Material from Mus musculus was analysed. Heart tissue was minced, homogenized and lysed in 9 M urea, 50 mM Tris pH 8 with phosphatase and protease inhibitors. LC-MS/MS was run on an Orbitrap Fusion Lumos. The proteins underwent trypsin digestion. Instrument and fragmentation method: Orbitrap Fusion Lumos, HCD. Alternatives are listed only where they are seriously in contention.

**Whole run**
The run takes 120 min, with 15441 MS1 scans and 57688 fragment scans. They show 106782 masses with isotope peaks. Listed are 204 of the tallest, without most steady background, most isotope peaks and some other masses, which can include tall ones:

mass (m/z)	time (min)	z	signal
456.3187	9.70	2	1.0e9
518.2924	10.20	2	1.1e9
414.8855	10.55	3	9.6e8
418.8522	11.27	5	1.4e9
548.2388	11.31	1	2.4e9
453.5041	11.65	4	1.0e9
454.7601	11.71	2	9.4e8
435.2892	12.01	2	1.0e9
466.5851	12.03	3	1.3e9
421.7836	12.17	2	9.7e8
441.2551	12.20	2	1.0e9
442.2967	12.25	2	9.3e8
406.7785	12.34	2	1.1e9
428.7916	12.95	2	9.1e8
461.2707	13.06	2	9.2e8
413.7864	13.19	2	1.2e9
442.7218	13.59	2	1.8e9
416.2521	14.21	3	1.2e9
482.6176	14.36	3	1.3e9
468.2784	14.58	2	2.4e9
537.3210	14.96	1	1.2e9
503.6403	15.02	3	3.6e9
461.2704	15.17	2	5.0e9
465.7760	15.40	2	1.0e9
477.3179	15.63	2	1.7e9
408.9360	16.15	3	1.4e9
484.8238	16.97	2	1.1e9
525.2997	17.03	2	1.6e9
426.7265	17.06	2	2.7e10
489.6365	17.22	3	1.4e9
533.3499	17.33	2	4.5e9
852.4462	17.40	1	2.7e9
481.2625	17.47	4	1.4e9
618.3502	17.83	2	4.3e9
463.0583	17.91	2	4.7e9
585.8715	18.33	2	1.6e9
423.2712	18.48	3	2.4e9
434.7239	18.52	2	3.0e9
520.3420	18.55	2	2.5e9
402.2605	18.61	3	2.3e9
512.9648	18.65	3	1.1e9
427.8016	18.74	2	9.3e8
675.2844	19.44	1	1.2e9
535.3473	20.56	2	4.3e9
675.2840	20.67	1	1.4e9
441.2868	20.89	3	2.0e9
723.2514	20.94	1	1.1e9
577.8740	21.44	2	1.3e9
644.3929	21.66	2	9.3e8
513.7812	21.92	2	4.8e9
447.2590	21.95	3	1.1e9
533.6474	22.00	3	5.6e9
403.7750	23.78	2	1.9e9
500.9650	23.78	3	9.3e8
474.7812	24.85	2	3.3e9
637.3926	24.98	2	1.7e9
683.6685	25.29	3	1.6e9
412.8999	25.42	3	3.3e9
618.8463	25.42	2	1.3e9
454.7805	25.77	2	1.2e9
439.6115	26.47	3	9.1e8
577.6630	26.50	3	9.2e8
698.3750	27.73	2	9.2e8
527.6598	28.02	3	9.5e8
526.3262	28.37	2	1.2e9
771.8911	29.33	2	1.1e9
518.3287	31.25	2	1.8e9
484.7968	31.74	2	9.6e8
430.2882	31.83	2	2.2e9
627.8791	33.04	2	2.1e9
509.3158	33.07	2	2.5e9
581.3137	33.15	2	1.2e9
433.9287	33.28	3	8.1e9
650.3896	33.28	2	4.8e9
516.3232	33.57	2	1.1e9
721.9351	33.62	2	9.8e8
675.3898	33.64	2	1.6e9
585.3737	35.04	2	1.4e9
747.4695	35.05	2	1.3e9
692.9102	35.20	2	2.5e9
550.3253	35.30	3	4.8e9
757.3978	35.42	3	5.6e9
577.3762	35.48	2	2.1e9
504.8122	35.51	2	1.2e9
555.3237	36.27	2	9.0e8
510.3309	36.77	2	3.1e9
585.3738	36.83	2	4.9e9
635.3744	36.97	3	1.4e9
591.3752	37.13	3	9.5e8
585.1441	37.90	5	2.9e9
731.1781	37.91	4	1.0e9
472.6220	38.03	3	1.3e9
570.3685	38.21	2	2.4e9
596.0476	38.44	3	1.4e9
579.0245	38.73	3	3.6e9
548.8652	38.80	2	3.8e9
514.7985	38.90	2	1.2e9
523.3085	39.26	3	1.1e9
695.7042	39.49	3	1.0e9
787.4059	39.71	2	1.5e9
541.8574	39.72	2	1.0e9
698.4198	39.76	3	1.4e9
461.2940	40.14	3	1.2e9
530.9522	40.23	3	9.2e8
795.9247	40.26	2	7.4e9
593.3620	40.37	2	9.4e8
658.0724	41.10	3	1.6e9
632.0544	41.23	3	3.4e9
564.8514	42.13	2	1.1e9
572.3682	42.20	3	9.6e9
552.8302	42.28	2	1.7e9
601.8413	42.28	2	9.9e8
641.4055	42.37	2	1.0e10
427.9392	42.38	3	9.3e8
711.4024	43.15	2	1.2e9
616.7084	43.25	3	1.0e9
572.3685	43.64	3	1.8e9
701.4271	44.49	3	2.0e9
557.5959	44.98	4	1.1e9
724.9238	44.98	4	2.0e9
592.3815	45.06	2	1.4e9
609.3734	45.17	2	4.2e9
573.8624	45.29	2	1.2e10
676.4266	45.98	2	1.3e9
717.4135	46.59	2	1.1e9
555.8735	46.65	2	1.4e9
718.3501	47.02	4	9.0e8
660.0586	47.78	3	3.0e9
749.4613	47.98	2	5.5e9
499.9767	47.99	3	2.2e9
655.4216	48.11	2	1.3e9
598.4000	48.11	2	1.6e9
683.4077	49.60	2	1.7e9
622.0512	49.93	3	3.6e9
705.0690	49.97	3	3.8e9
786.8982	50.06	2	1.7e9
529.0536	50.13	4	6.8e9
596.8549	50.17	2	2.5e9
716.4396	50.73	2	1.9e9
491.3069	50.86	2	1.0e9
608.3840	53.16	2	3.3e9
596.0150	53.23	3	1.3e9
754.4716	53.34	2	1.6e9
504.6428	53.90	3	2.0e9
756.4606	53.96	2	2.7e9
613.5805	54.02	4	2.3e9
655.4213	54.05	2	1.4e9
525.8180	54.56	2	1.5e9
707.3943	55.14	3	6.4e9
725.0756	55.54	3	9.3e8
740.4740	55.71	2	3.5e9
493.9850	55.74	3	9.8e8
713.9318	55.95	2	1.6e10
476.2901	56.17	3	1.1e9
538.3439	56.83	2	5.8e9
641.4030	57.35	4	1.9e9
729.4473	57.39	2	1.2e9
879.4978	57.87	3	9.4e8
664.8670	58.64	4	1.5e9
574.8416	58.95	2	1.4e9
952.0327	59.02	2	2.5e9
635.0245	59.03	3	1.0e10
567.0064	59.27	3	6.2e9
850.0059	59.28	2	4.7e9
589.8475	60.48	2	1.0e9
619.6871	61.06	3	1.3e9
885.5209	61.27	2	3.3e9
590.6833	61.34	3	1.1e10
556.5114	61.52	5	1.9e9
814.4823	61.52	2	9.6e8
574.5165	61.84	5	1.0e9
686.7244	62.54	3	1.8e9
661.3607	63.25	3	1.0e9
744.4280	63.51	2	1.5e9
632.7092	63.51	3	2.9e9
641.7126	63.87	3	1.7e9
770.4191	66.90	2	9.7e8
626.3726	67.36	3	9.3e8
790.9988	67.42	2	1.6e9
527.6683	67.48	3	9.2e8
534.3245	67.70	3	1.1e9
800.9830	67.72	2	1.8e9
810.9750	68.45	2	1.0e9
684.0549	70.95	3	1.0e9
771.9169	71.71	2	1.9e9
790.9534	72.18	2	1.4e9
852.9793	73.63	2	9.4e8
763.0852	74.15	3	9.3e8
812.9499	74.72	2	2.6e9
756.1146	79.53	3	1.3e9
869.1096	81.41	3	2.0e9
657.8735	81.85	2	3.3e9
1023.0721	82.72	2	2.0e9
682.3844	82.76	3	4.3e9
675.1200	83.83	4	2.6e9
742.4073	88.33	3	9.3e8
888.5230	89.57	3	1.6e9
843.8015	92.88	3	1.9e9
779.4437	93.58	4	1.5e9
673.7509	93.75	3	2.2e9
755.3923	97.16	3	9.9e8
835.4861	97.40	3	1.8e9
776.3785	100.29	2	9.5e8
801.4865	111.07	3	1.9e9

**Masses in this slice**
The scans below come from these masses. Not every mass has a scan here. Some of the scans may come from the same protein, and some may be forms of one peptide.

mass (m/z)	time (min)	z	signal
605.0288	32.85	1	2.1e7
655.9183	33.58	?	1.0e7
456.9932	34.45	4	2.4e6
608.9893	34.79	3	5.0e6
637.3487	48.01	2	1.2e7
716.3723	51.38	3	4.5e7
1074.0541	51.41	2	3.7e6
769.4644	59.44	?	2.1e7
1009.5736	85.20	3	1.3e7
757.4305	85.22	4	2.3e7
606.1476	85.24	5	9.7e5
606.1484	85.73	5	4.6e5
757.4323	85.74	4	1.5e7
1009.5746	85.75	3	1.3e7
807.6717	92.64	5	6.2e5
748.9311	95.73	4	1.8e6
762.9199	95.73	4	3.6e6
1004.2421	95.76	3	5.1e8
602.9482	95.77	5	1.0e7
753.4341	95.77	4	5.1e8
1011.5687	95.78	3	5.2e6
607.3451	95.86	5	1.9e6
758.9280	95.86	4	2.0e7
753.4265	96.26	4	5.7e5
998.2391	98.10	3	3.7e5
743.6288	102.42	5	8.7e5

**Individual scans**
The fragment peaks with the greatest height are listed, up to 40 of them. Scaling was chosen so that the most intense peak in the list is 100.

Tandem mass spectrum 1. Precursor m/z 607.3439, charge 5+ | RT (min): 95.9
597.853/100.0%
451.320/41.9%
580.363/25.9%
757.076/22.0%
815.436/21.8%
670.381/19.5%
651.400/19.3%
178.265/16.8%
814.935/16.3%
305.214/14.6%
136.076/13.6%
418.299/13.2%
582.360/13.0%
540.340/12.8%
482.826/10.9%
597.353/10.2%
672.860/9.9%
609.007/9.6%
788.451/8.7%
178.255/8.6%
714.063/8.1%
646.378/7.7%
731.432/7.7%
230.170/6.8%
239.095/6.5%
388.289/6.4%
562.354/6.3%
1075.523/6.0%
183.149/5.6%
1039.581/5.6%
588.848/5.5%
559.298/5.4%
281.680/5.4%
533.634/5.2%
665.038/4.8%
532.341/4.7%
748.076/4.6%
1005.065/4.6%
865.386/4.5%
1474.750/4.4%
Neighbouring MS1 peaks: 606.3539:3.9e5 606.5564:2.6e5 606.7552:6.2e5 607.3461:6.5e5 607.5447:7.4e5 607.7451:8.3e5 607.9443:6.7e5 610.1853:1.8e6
Leading candidate: (tmtpro)-LNK(tmtpro)DDPIGNINLAMEIAEK(tmtpro) with a sodium ion in place of a proton (+21.982 Da) (unlocalised) [90%]
From: Alpha-actinin-2 (Actn2, Q9JI91)
Annotation:
281.68,y2-H2O²⁺
305.21,intact tag
418.30,b1
451.32,y1
482.83,b3²⁺
532.34,b2
540.34,b4²⁺
559.30,y7²⁺
562.35,y2-H2O
580.36,y2
588.85,b5-H2O²⁺
597.85,b5²⁺
646.38,b6²⁺
651.40,y3
672.86,y9²⁺
731.43,b8²⁺
788.45,b9²⁺
814.94,y12²⁺
815.44,y12²⁺+i

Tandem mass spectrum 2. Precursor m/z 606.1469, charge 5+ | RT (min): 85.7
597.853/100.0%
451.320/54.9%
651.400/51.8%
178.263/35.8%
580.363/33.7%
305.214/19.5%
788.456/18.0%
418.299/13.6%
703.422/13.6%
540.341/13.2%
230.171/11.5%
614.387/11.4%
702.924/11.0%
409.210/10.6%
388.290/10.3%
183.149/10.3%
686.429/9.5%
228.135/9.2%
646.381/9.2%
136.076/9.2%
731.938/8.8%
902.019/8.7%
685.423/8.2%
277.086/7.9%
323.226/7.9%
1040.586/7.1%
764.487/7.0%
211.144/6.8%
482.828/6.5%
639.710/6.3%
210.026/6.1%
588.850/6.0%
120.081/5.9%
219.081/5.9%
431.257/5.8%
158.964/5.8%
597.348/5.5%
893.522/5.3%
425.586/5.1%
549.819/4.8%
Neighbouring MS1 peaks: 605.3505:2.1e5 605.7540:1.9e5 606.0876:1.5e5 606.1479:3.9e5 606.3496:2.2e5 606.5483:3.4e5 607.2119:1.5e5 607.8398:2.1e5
Relative to scan 1, this peptide measures about 5.99 Da lighter. Recurring here: that scan's b3²⁺, b4²⁺, b5²⁺, b6²⁺, b9²⁺, y1, y2 and y3.
Leading candidate: (tmtpro)-LNK(tmtpro)DDPIGNINLAM(ox)EIAEK(tmtpro) [99%]
From: Alpha-actinin-2 (Actn2, Q9JI91)
Annotation:
183.15,internal PI-CO
211.14,internal PI
219.08,internal AM(ox)
228.14,internal NI
277.09,internal M(ox)E
305.21,intact tag
418.30,b1
451.32,y1
482.83,b3²⁺
540.34,b4²⁺
580.36,y2
588.85,b5-H2O²⁺
597.85,b5²⁺
646.38,b6²⁺
651.40,y3
702.92,b7²⁺
703.42,b7²⁺+i
764.49,y4
788.46,b9²⁺
893.52,y5
902.02,b11²⁺

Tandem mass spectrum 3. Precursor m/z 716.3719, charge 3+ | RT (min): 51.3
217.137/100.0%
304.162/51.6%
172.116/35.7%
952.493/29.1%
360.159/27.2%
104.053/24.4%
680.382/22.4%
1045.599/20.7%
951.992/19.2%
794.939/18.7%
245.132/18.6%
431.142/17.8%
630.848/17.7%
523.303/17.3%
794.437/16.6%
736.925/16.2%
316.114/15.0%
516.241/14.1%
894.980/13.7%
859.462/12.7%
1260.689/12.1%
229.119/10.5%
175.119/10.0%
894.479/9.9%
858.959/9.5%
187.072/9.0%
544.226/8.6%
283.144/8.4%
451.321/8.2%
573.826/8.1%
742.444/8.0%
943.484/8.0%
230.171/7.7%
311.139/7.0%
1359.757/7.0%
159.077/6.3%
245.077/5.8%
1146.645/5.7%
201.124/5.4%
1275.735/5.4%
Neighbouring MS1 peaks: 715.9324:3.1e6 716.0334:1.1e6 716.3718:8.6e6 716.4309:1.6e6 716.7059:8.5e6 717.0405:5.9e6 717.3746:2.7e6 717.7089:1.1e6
Leading candidate: MLDAEDIVNTPK(tmtpro)PDER [99%]
From: Alpha-actinin-2 (Actn2, Q9JI91)
Annotation:
104.05,immonium M
159.08,internal DA-CO
175.12,y1
187.07,internal DA
201.12,internal LD-CO
217.14,a2
229.12,internal LD
245.08,internal ED
245.13,b2
304.16,y2
316.11,internal DAE
360.16,b3
431.14,internal DAED
516.24,y4
523.30,y6²⁺
573.83,y7²⁺
630.85,y8²⁺
680.38,y9²⁺
736.93,y10²⁺
742.44,internal PK(tmtpro)PD
794.44,y11²⁺
794.94,y11²⁺+i
858.96,y12²⁺
859.46,y12²⁺+i
894.48,y13²⁺
894.98,y13²⁺+i
943.48,y14-NH3²⁺
951.99,y14²⁺
952.49,y14²⁺+i
1045.60,y6
1146.65,y7
1260.69,y8
1359.76,y9

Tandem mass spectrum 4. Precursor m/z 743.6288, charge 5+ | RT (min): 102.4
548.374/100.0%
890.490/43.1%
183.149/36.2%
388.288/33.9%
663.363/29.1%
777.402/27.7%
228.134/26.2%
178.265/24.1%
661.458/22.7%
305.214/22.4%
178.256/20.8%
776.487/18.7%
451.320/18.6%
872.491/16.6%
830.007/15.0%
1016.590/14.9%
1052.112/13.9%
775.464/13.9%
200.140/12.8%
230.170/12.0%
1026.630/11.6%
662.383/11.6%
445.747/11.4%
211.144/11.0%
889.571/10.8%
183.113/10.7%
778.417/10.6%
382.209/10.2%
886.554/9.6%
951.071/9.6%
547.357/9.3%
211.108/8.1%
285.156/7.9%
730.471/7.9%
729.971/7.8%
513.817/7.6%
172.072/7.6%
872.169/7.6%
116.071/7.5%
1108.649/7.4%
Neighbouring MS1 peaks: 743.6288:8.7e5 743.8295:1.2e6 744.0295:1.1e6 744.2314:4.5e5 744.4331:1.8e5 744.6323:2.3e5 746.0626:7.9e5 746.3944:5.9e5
Leading candidate: LNK(tmtpro)DDPIGNINLAMEIAEK(tmtpro)HLDIPK(tmtpro) [99%]
From: Alpha-actinin-2 (Actn2, Q9JI91)
Annotation:
172.07,internal GN
183.15,internal PI-CO
200.14,a2
211.11,b2-NH3
211.14,internal PI
228.13,b2
285.16,internal IGN
305.21,intact tag
382.21,internal PIGN
445.75,b5²⁺
451.32,y1
513.82,y6²⁺
547.36,internal NK(tmtpro)
548.37,y2
661.46,y3
662.38,internal NK(tmtpro)D
663.36,internal K(tmtpro)DD
729.97,y7²⁺
730.47,y7²⁺+i
775.46,b4
776.49,y4
777.40,internal NK(tmtpro)DD
830.01,y9²⁺
872.17,y18³⁺
872.49,b5-H2O
886.55,y10²⁺
889.57,y5
890.49,b5
951.07,y11²⁺
1016.59,y12²⁺
1026.63,y6
1052.11,y13²⁺
1108.65,y14²⁺

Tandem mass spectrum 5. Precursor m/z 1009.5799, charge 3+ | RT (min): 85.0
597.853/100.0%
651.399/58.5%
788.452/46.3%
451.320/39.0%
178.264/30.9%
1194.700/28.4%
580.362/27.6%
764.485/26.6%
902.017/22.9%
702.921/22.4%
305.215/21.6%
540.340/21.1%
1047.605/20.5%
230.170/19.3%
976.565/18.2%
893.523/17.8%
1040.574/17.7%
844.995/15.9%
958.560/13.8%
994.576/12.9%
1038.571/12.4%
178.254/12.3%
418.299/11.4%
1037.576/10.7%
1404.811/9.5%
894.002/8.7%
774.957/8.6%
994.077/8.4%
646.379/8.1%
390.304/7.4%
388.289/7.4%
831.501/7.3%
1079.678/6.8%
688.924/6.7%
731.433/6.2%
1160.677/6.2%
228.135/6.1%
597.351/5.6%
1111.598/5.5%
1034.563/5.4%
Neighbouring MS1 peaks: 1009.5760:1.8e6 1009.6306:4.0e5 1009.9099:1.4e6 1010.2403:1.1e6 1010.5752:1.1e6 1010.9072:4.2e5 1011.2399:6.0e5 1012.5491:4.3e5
The same neutral mass as scan 2, at another charge. Shared peaks include that scan's b7²⁺, b9²⁺, b11²⁺, y1, y2, y3, y4 and y5.
Leading candidate: (tmtpro)-LNK(tmtpro)DDPIGNINLAM(ox)EIAEK(tmtpro) [90%]
From: Alpha-actinin-2 (Actn2, Q9JI91)
Annotation:
228.14,internal NI
305.22,intact tag
390.30,a1
418.30,b1
451.32,y1
540.34,b4²⁺
580.36,y2
597.85,b5²⁺
646.38,b6²⁺
651.40,y3
702.92,b7²⁺
731.43,b8²⁺
764.49,y4
788.45,b9²⁺
845.00,b10²⁺
893.52,y5
902.02,b11²⁺
958.56,b12²⁺
976.57,y6-CH4SO
994.08,b13²⁺
994.58,b13²⁺+i
1047.61,y7-CH4SO
1079.68,b4
1111.60,y7
1194.70,b5

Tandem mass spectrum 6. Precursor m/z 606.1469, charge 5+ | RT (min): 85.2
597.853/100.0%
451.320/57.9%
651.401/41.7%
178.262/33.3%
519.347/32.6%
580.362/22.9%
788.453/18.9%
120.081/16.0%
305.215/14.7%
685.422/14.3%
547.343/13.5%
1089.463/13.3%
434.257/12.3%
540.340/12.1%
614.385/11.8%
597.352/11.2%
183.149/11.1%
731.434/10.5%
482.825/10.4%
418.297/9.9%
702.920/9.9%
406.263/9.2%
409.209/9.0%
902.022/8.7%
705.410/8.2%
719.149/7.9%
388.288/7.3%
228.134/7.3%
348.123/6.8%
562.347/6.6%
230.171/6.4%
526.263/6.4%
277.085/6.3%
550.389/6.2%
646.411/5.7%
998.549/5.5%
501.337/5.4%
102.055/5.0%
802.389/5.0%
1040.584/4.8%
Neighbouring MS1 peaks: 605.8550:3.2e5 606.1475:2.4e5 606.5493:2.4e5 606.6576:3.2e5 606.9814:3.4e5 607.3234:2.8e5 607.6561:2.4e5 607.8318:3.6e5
The same precursor as scan 2. Recurring here: that scan's b4²⁺, b5²⁺, b7²⁺, b9²⁺, b11²⁺, y1, y2 and y3.
Leading candidate: (tmtpro)-LNK(tmtpro)DDPIGNINLAM(ox)EIAEK(tmtpro) [99%]
From: Alpha-actinin-2 (Actn2, Q9JI91)
Annotation:
102.06,immonium E
228.13,internal NI
277.09,internal M(ox)E
305.22,intact tag
348.12,internal AM(ox)E
418.30,b1
451.32,y1
482.83,b3²⁺
540.34,b4²⁺
562.35,y2-H2O
580.36,y2
597.85,b5²⁺
651.40,y3
702.92,b7²⁺
731.43,b8²⁺
788.45,b9²⁺
902.02,b11²⁺

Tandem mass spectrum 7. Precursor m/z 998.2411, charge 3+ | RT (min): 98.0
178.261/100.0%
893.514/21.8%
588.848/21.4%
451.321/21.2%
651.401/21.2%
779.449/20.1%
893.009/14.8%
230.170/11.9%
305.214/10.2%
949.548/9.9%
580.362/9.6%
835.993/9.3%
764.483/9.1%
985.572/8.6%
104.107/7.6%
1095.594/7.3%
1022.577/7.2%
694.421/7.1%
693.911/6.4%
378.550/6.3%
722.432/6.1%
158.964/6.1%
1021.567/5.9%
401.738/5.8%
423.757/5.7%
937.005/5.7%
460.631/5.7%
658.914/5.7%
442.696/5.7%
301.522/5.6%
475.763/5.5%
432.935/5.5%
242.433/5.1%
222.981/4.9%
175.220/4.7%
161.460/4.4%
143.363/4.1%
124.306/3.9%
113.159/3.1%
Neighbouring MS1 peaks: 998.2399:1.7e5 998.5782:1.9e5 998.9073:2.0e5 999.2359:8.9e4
Leading candidate: (tmtpro)-LNK(tmtpro)D(-h2o)DPIGNINLAMEIAEK(tmtpro) [45%]; else (tmtpro)-LNK(tmtpro)DD(-h2o)PIGNINLAMEIAEK(tmtpro) [45%]
Localization is not certain.
From: Alpha-actinin-2 (Actn2, Q9JI91)
Annotation (first sequence):
305.21,intact tag
451.32,y1
580.36,y2
588.85,b5²⁺
651.40,y3
693.91,b7²⁺
722.43,b8²⁺
764.48,y4
779.45,b9²⁺
835.99,b10²⁺
893.01,b11²⁺
893.51,y5
949.55,b12²⁺
1095.59,y7

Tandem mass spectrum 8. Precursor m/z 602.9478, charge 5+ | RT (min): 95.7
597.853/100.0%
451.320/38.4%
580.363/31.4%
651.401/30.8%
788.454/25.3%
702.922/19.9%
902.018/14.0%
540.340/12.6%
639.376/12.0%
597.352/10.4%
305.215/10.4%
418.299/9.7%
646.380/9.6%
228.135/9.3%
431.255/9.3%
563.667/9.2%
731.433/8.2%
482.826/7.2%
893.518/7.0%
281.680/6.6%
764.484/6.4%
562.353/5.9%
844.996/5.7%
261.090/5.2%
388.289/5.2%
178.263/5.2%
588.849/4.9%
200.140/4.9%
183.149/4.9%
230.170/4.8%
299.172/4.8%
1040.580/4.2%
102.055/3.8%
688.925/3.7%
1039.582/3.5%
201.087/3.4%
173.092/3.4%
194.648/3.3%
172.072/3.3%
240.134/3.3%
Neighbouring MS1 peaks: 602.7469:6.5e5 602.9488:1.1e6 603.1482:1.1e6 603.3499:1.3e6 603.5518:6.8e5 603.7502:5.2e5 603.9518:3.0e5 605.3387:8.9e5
Relative to scan 2, this peptide measures about 16.00 Da lighter. Shared peaks include scan 2's b6²⁺, b7²⁺, b9²⁺, b11²⁺, y1, y2, y3 and y4.
Leading candidate: (tmtpro)-LNK(tmtpro)DDPIGNINLAMEIAEK(tmtpro) [99%]
From: Alpha-actinin-2 (Actn2, Q9JI91)
Annotation:
102.06,immonium E
172.07,internal GN
173.09,internal AE-CO
200.14,internal NI-CO
201.09,internal AE
228.14,internal NI
261.09,internal ME
281.68,y2-H2O²⁺
299.17,internal NLA
305.22,intact tag
418.30,b1
451.32,y1
482.83,b3²⁺
540.34,b4²⁺
562.35,y2-H2O
580.36,y2
588.85,b5-H2O²⁺
597.85,b5²⁺
646.38,b6²⁺
651.40,y3
702.92,b7²⁺
731.43,b8²⁺
764.48,y4
788.45,b9²⁺
845.00,b10²⁺
902.02,b11²⁺

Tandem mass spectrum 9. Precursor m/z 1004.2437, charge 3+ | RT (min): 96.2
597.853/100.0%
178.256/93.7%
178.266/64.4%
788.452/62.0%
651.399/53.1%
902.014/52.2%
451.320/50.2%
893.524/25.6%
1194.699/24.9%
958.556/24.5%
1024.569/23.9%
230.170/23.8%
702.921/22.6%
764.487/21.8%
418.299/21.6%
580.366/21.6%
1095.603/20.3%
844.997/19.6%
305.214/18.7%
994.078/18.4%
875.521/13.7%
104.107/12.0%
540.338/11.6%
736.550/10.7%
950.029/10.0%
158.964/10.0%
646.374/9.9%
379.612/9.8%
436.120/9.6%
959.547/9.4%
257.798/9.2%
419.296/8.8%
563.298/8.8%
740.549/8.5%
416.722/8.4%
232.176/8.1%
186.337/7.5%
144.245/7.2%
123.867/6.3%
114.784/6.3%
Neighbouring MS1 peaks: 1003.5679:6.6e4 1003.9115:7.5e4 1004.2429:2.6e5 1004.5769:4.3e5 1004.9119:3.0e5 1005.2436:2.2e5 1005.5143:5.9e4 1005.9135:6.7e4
Same neutral mass as scan 8, at another charge. Recurring here: scan 8's b7²⁺, b9²⁺, b10²⁺, b11²⁺, y1, y2, y3 and y4.
Leading candidate: (tmtpro)-LNK(tmtpro)DDPIGNINLAMEIAEK(tmtpro) [99%]
From: Alpha-actinin-2 (Actn2, Q9JI91)
Annotation:
305.21,intact tag
418.30,b1
451.32,y1
540.34,b4²⁺
580.37,y2
597.85,b5²⁺
646.37,b6²⁺
651.40,y3
702.92,b7²⁺
764.49,y4
788.45,b9²⁺
845.00,b10²⁺
875.52,y5-H2O
893.52,y5
902.01,b11²⁺
958.56,b12²⁺
994.08,b13²⁺
1024.57,y6
1095.60,y7
1194.70,b5

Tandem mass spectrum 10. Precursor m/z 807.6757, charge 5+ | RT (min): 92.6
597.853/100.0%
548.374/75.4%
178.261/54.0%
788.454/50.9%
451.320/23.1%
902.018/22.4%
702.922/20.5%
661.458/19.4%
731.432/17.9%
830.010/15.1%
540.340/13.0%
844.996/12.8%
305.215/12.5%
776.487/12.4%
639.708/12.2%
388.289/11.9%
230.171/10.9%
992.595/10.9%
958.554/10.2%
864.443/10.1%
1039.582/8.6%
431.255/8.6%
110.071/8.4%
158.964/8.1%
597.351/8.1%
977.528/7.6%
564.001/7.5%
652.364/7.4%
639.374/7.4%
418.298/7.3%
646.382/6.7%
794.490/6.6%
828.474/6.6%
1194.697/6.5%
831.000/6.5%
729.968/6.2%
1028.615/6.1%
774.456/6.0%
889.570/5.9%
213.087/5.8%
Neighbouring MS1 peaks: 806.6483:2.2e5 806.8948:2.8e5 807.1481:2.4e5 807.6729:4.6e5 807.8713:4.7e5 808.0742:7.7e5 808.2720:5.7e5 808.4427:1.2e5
Relative to scan 4, this peptide measures about 320.23 Da heavier. Recurring here: scan 4's y1, y2, y3, y4, y5, y7²⁺ and y9²⁺.
Leading candidate: (tmtpro)-LNK(tmtpro)DDPIGNINLAM(ox)EIAEK(tmtpro)HLDIPK(tmtpro) [90%]
From: Alpha-actinin-2 (Actn2, Q9JI91)
Annotation:
110.07,immonium H
213.09,internal DP
305.22,intact tag
418.30,b1
451.32,y1
540.34,b4²⁺
548.37,y2
597.85,b5²⁺
646.38,b6²⁺
661.46,y3
702.92,b7²⁺
729.97,y7²⁺
731.43,b8²⁺
776.49,y4
788.45,b9²⁺
794.49,y8²⁺
830.01,y9²⁺
845.00,b10²⁺
889.57,y5
902.02,b11²⁺
958.55,b12²⁺
1194.70,b5

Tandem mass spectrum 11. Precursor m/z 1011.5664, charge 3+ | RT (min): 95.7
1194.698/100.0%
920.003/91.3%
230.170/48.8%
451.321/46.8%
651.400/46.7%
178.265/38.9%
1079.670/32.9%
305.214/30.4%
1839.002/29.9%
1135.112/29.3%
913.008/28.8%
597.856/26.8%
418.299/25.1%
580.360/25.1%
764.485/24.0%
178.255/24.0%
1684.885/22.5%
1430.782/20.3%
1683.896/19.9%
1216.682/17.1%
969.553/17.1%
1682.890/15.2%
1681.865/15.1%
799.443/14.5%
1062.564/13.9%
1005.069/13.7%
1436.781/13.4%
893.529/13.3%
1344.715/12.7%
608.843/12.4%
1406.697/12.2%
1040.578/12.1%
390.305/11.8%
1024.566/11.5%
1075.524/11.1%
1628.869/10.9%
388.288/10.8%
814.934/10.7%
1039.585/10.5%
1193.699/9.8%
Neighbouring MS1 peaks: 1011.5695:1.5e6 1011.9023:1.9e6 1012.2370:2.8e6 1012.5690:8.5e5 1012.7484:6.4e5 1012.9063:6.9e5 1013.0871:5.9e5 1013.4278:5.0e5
Leading candidate: none found

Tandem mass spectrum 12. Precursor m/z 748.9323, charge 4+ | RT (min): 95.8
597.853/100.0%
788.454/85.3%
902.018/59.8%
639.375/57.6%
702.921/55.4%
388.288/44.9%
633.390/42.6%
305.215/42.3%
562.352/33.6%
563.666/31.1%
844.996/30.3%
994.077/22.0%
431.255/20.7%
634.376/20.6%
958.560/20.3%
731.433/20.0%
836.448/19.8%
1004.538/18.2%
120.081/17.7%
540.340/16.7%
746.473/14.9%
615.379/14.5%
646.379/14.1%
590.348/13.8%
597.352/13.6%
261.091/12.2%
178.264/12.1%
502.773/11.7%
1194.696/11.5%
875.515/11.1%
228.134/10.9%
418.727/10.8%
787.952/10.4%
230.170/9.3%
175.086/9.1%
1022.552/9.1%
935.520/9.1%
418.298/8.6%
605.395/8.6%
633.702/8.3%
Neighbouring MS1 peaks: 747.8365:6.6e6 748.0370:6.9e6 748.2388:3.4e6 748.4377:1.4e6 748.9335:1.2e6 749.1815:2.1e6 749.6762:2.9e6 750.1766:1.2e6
Compared with scan 8, this peptide measures about 18.00 Da lighter. Shared peaks include scan 8's b4²⁺, b5²⁺, b6²⁺, b7²⁺, b8²⁺, b9²⁺, b10²⁺ and b11²⁺. Shifted by that mass: that scan's y2 to 562.35, y3 to 633.39, y4 to 746.47.
Leading candidate: (tmtpro)-LNK(tmtpro)DDPIGNINLAMEIAE(-h2o)K(tmtpro) [90%]
From: Alpha-actinin-2 (Actn2, Q9JI91)
Annotation:
228.13,internal NI
261.09,internal ME
305.22,intact tag
418.30,b1
540.34,b4²⁺
562.35,y2
597.85,b5²⁺
615.38,y3-H2O
633.39,y3
646.38,b6²⁺
702.92,b7²⁺
731.43,b8²⁺
746.47,y4
788.45,b9²⁺
845.00,b10²⁺
875.52,y5
902.02,b11²⁺
958.56,b12²⁺
994.08,b13²⁺
1194.70,b5

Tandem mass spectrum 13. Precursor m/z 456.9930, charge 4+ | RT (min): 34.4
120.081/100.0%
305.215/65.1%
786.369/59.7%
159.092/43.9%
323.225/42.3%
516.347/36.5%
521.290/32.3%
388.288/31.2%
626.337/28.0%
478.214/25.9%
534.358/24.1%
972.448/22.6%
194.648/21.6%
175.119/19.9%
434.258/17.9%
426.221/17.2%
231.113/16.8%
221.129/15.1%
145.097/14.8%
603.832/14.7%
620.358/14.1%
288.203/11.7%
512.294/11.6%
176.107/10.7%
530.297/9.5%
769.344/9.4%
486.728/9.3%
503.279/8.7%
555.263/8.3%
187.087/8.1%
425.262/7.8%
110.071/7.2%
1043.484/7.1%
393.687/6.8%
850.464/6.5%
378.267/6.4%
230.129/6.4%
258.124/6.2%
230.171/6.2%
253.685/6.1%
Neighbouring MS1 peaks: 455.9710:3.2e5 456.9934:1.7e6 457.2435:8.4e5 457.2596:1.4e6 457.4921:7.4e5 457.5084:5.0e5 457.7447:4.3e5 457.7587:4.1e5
Leading candidate: K(tmtpro)TFTAWC(cam)NSHLR [80%]; else (tmtpro)-KTFTAWC(cam)NSHLR [20%]
Localization is not certain.
From: Alpha-actinin-2 (Actn2, Q9JI91) (or a close relative)
Annotation (first sequence):
110.07,immonium H
120.08,immonium F
159.09,immonium W
175.12,y1
230.13,internal AW-CO
258.12,internal AW
288.20,y2
305.22,intact tag
393.69,y6²⁺
425.26,y3
478.21,y7-NH3²⁺
486.73,y7²⁺
512.29,y4
516.35,b2-H2O
534.36,b2
626.34,y5
769.34,y6-NH3
786.37,y6
972.45,y7
1043.48,y8

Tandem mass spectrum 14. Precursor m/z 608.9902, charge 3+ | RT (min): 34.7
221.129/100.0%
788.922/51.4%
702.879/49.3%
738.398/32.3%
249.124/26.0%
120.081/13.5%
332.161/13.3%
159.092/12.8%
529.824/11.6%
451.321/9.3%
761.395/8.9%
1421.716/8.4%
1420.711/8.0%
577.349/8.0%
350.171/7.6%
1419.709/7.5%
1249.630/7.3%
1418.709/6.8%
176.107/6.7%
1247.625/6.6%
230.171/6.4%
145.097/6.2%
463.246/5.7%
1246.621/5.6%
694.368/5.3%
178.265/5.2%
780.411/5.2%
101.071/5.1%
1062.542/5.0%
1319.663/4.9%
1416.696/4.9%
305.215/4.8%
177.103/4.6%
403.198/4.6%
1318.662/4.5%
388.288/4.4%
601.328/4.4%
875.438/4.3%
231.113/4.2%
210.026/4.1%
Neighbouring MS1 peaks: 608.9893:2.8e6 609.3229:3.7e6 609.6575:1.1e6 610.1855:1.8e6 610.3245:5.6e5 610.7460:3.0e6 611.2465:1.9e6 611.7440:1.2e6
Leading candidate: TFTAWC(cam)NSHLRK(tmtpro) [90%]
From: Alpha-actinin-2 (Actn2, Q9JI91) (or a close relative)
Annotation:
120.08,immonium F
159.09,immonium W
221.13,a2
231.11,b2-H2O
249.12,b2
305.22,intact tag
332.16,b3-H2O
350.17,b3
403.20,b4-H2O
451.32,y1
529.82,y6²⁺
601.33,y7-NH3²⁺
694.37,y8-NH3²⁺
702.88,y8²⁺
738.40,y9²⁺
780.41,y10-NH3²⁺
788.92,y10²⁺

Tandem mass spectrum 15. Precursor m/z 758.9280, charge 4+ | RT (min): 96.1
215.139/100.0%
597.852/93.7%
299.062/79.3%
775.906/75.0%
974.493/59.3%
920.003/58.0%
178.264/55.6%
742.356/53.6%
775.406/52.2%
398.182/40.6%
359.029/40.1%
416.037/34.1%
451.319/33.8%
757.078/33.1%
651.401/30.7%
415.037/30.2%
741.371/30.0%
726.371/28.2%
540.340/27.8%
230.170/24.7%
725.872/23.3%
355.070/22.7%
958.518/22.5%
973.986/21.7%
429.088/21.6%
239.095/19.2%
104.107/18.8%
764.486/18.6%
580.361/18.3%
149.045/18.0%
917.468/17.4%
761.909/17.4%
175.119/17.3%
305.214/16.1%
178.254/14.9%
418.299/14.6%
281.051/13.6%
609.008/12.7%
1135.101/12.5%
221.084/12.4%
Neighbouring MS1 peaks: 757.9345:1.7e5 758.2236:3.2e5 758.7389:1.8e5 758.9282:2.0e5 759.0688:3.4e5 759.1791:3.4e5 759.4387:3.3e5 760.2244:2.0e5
Leading candidate: (tmtpro)-LNK(tmtpro)DDPIGNINLAMEIAEK(tmtpro) with a sodium ion in place of a proton (+21.982 Da); the site is not settled [40%]
From: Alpha-actinin-2 (Actn2, Q9JI91), if the peptide is right
Annotation:
305.21,intact tag
418.30,b1
451.32,y1
540.34,b4²⁺
580.36,y2
597.85,b5²⁺
651.40,y3
764.49,y4
920.00,y14²⁺
1135.10,b15²⁺

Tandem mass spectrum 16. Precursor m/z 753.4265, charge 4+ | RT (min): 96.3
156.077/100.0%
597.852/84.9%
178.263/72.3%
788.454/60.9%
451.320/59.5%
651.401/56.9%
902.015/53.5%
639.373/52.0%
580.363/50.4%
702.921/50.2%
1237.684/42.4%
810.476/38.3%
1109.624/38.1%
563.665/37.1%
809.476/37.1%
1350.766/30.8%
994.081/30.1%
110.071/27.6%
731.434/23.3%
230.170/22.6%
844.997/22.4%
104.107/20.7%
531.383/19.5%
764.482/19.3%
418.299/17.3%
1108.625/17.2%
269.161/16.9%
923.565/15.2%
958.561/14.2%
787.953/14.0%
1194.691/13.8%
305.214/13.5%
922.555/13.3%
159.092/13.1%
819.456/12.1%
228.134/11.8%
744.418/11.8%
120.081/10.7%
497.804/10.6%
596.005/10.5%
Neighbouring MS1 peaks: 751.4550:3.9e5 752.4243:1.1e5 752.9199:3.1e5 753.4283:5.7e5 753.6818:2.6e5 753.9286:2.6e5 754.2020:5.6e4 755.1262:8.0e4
Same neutral mass as scan 8, at another charge. Recurring here: scan 8's b8²⁺, b9²⁺, b10²⁺, b11²⁺, y1, y2, y3 and y4.
Leading candidate: (tmtpro)-LNK(tmtpro)DDPIGNINLAMEIAEK(tmtpro) [90%]
From: Alpha-actinin-2 (Actn2, Q9JI91)
Annotation:
228.13,internal NI
305.21,intact tag
418.30,b1
451.32,y1
580.36,y2
597.85,b5²⁺
651.40,y3
702.92,b7²⁺
731.43,b8²⁺
764.48,y4
788.45,b9²⁺
845.00,b10²⁺
902.02,b11²⁺
958.56,b12²⁺
994.08,b13²⁺
1194.69,b5

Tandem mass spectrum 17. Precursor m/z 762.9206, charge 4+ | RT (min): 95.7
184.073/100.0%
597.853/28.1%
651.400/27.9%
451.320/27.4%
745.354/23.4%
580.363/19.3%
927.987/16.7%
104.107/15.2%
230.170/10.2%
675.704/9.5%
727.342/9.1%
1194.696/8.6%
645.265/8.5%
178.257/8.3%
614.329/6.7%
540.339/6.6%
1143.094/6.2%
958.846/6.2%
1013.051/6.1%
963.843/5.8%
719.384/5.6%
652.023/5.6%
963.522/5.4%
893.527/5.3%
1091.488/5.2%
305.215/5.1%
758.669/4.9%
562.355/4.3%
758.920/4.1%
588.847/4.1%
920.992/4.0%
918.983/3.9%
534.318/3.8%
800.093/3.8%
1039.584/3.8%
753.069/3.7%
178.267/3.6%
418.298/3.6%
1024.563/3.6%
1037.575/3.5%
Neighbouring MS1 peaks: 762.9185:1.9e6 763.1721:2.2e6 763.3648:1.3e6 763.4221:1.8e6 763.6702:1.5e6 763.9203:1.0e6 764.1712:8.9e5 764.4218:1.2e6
Leading candidate: no peptide assigned

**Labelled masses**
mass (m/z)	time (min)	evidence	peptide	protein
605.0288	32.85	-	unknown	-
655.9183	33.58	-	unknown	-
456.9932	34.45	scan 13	K(tmtpro)TFTAWC(cam)NSHLR (site uncertain)	Actn2 (or a close relative)
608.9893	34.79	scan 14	TFTAWC(cam)NSHLRK(tmtpro)	Actn2 (or a close relative)
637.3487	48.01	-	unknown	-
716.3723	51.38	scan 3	MLDAEDIVNTPK(tmtpro)PDER	Actn2
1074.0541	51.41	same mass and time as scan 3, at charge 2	MLDAEDIVNTPK(tmtpro)PDER	Actn2
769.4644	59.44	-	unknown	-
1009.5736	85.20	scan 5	(tmtpro)-LNK(tmtpro)DDPIGNINLAM(ox)EIAEK(tmtpro)	Actn2
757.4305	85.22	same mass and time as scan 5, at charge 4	(tmtpro)-LNK(tmtpro)DDPIGNINLAM(ox)EIAEK(tmtpro)	Actn2
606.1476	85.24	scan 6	(tmtpro)-LNK(tmtpro)DDPIGNINLAM(ox)EIAEK(tmtpro)	Actn2
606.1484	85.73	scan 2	(tmtpro)-LNK(tmtpro)DDPIGNINLAM(ox)EIAEK(tmtpro)	Actn2
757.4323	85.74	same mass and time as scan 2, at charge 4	(tmtpro)-LNK(tmtpro)DDPIGNINLAM(ox)EIAEK(tmtpro)	Actn2
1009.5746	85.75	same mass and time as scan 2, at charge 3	(tmtpro)-LNK(tmtpro)DDPIGNINLAM(ox)EIAEK(tmtpro)	Actn2
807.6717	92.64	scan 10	(tmtpro)-LNK(tmtpro)DDPIGNINLAM(ox)EIAEK(tmtpro)HLDIPK(tmtpro)	Actn2
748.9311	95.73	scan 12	(tmtpro)-LNK(tmtpro)DDPIGNINLAMEIAE(-h2o)K(tmtpro)	Actn2
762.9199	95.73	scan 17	unknown	-
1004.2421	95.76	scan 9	(tmtpro)-LNK(tmtpro)DDPIGNINLAMEIAEK(tmtpro)	Actn2
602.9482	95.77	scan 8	(tmtpro)-LNK(tmtpro)DDPIGNINLAMEIAEK(tmtpro)	Actn2
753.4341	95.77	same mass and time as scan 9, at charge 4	(tmtpro)-LNK(tmtpro)DDPIGNINLAMEIAEK(tmtpro)	Actn2
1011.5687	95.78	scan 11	unknown	-
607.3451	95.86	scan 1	(tmtpro)-LNK(tmtpro)DDPIGNINLAMEIAEK(tmtpro) with a sodium ion in place of a proton (+21.982 Da) (unlocalised)	Actn2
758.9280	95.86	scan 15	(tmtpro)-LNK(tmtpro)DDPIGNINLAMEIAEK(tmtpro) + a sodium ion in place of a proton (+21.982 Da) (site open) (only a guess)	Actn2, if the peptide is right
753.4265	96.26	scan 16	(tmtpro)-LNK(tmtpro)DDPIGNINLAMEIAEK(tmtpro)	Actn2
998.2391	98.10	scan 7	(tmtpro)-LNK(tmtpro)D(-h2o)DPIGNINLAMEIAEK(tmtpro) (site uncertain)	Actn2
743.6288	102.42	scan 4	LNK(tmtpro)DDPIGNINLAMEIAEK(tmtpro)HLDIPK(tmtpro)	Actn2

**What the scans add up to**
- Scans 1, 2, 3, 4, 5, 6, 7, 8, 9, 10, 12, 13, 14 and 16: 5 peptides of Alpha-actinin-2 (Actn2, Q9JI91). These scans cover residues 42-54 and 203-243 of its 894 residues. 2 of the peptides could also come from a close relative. Scan 15 may belong here too.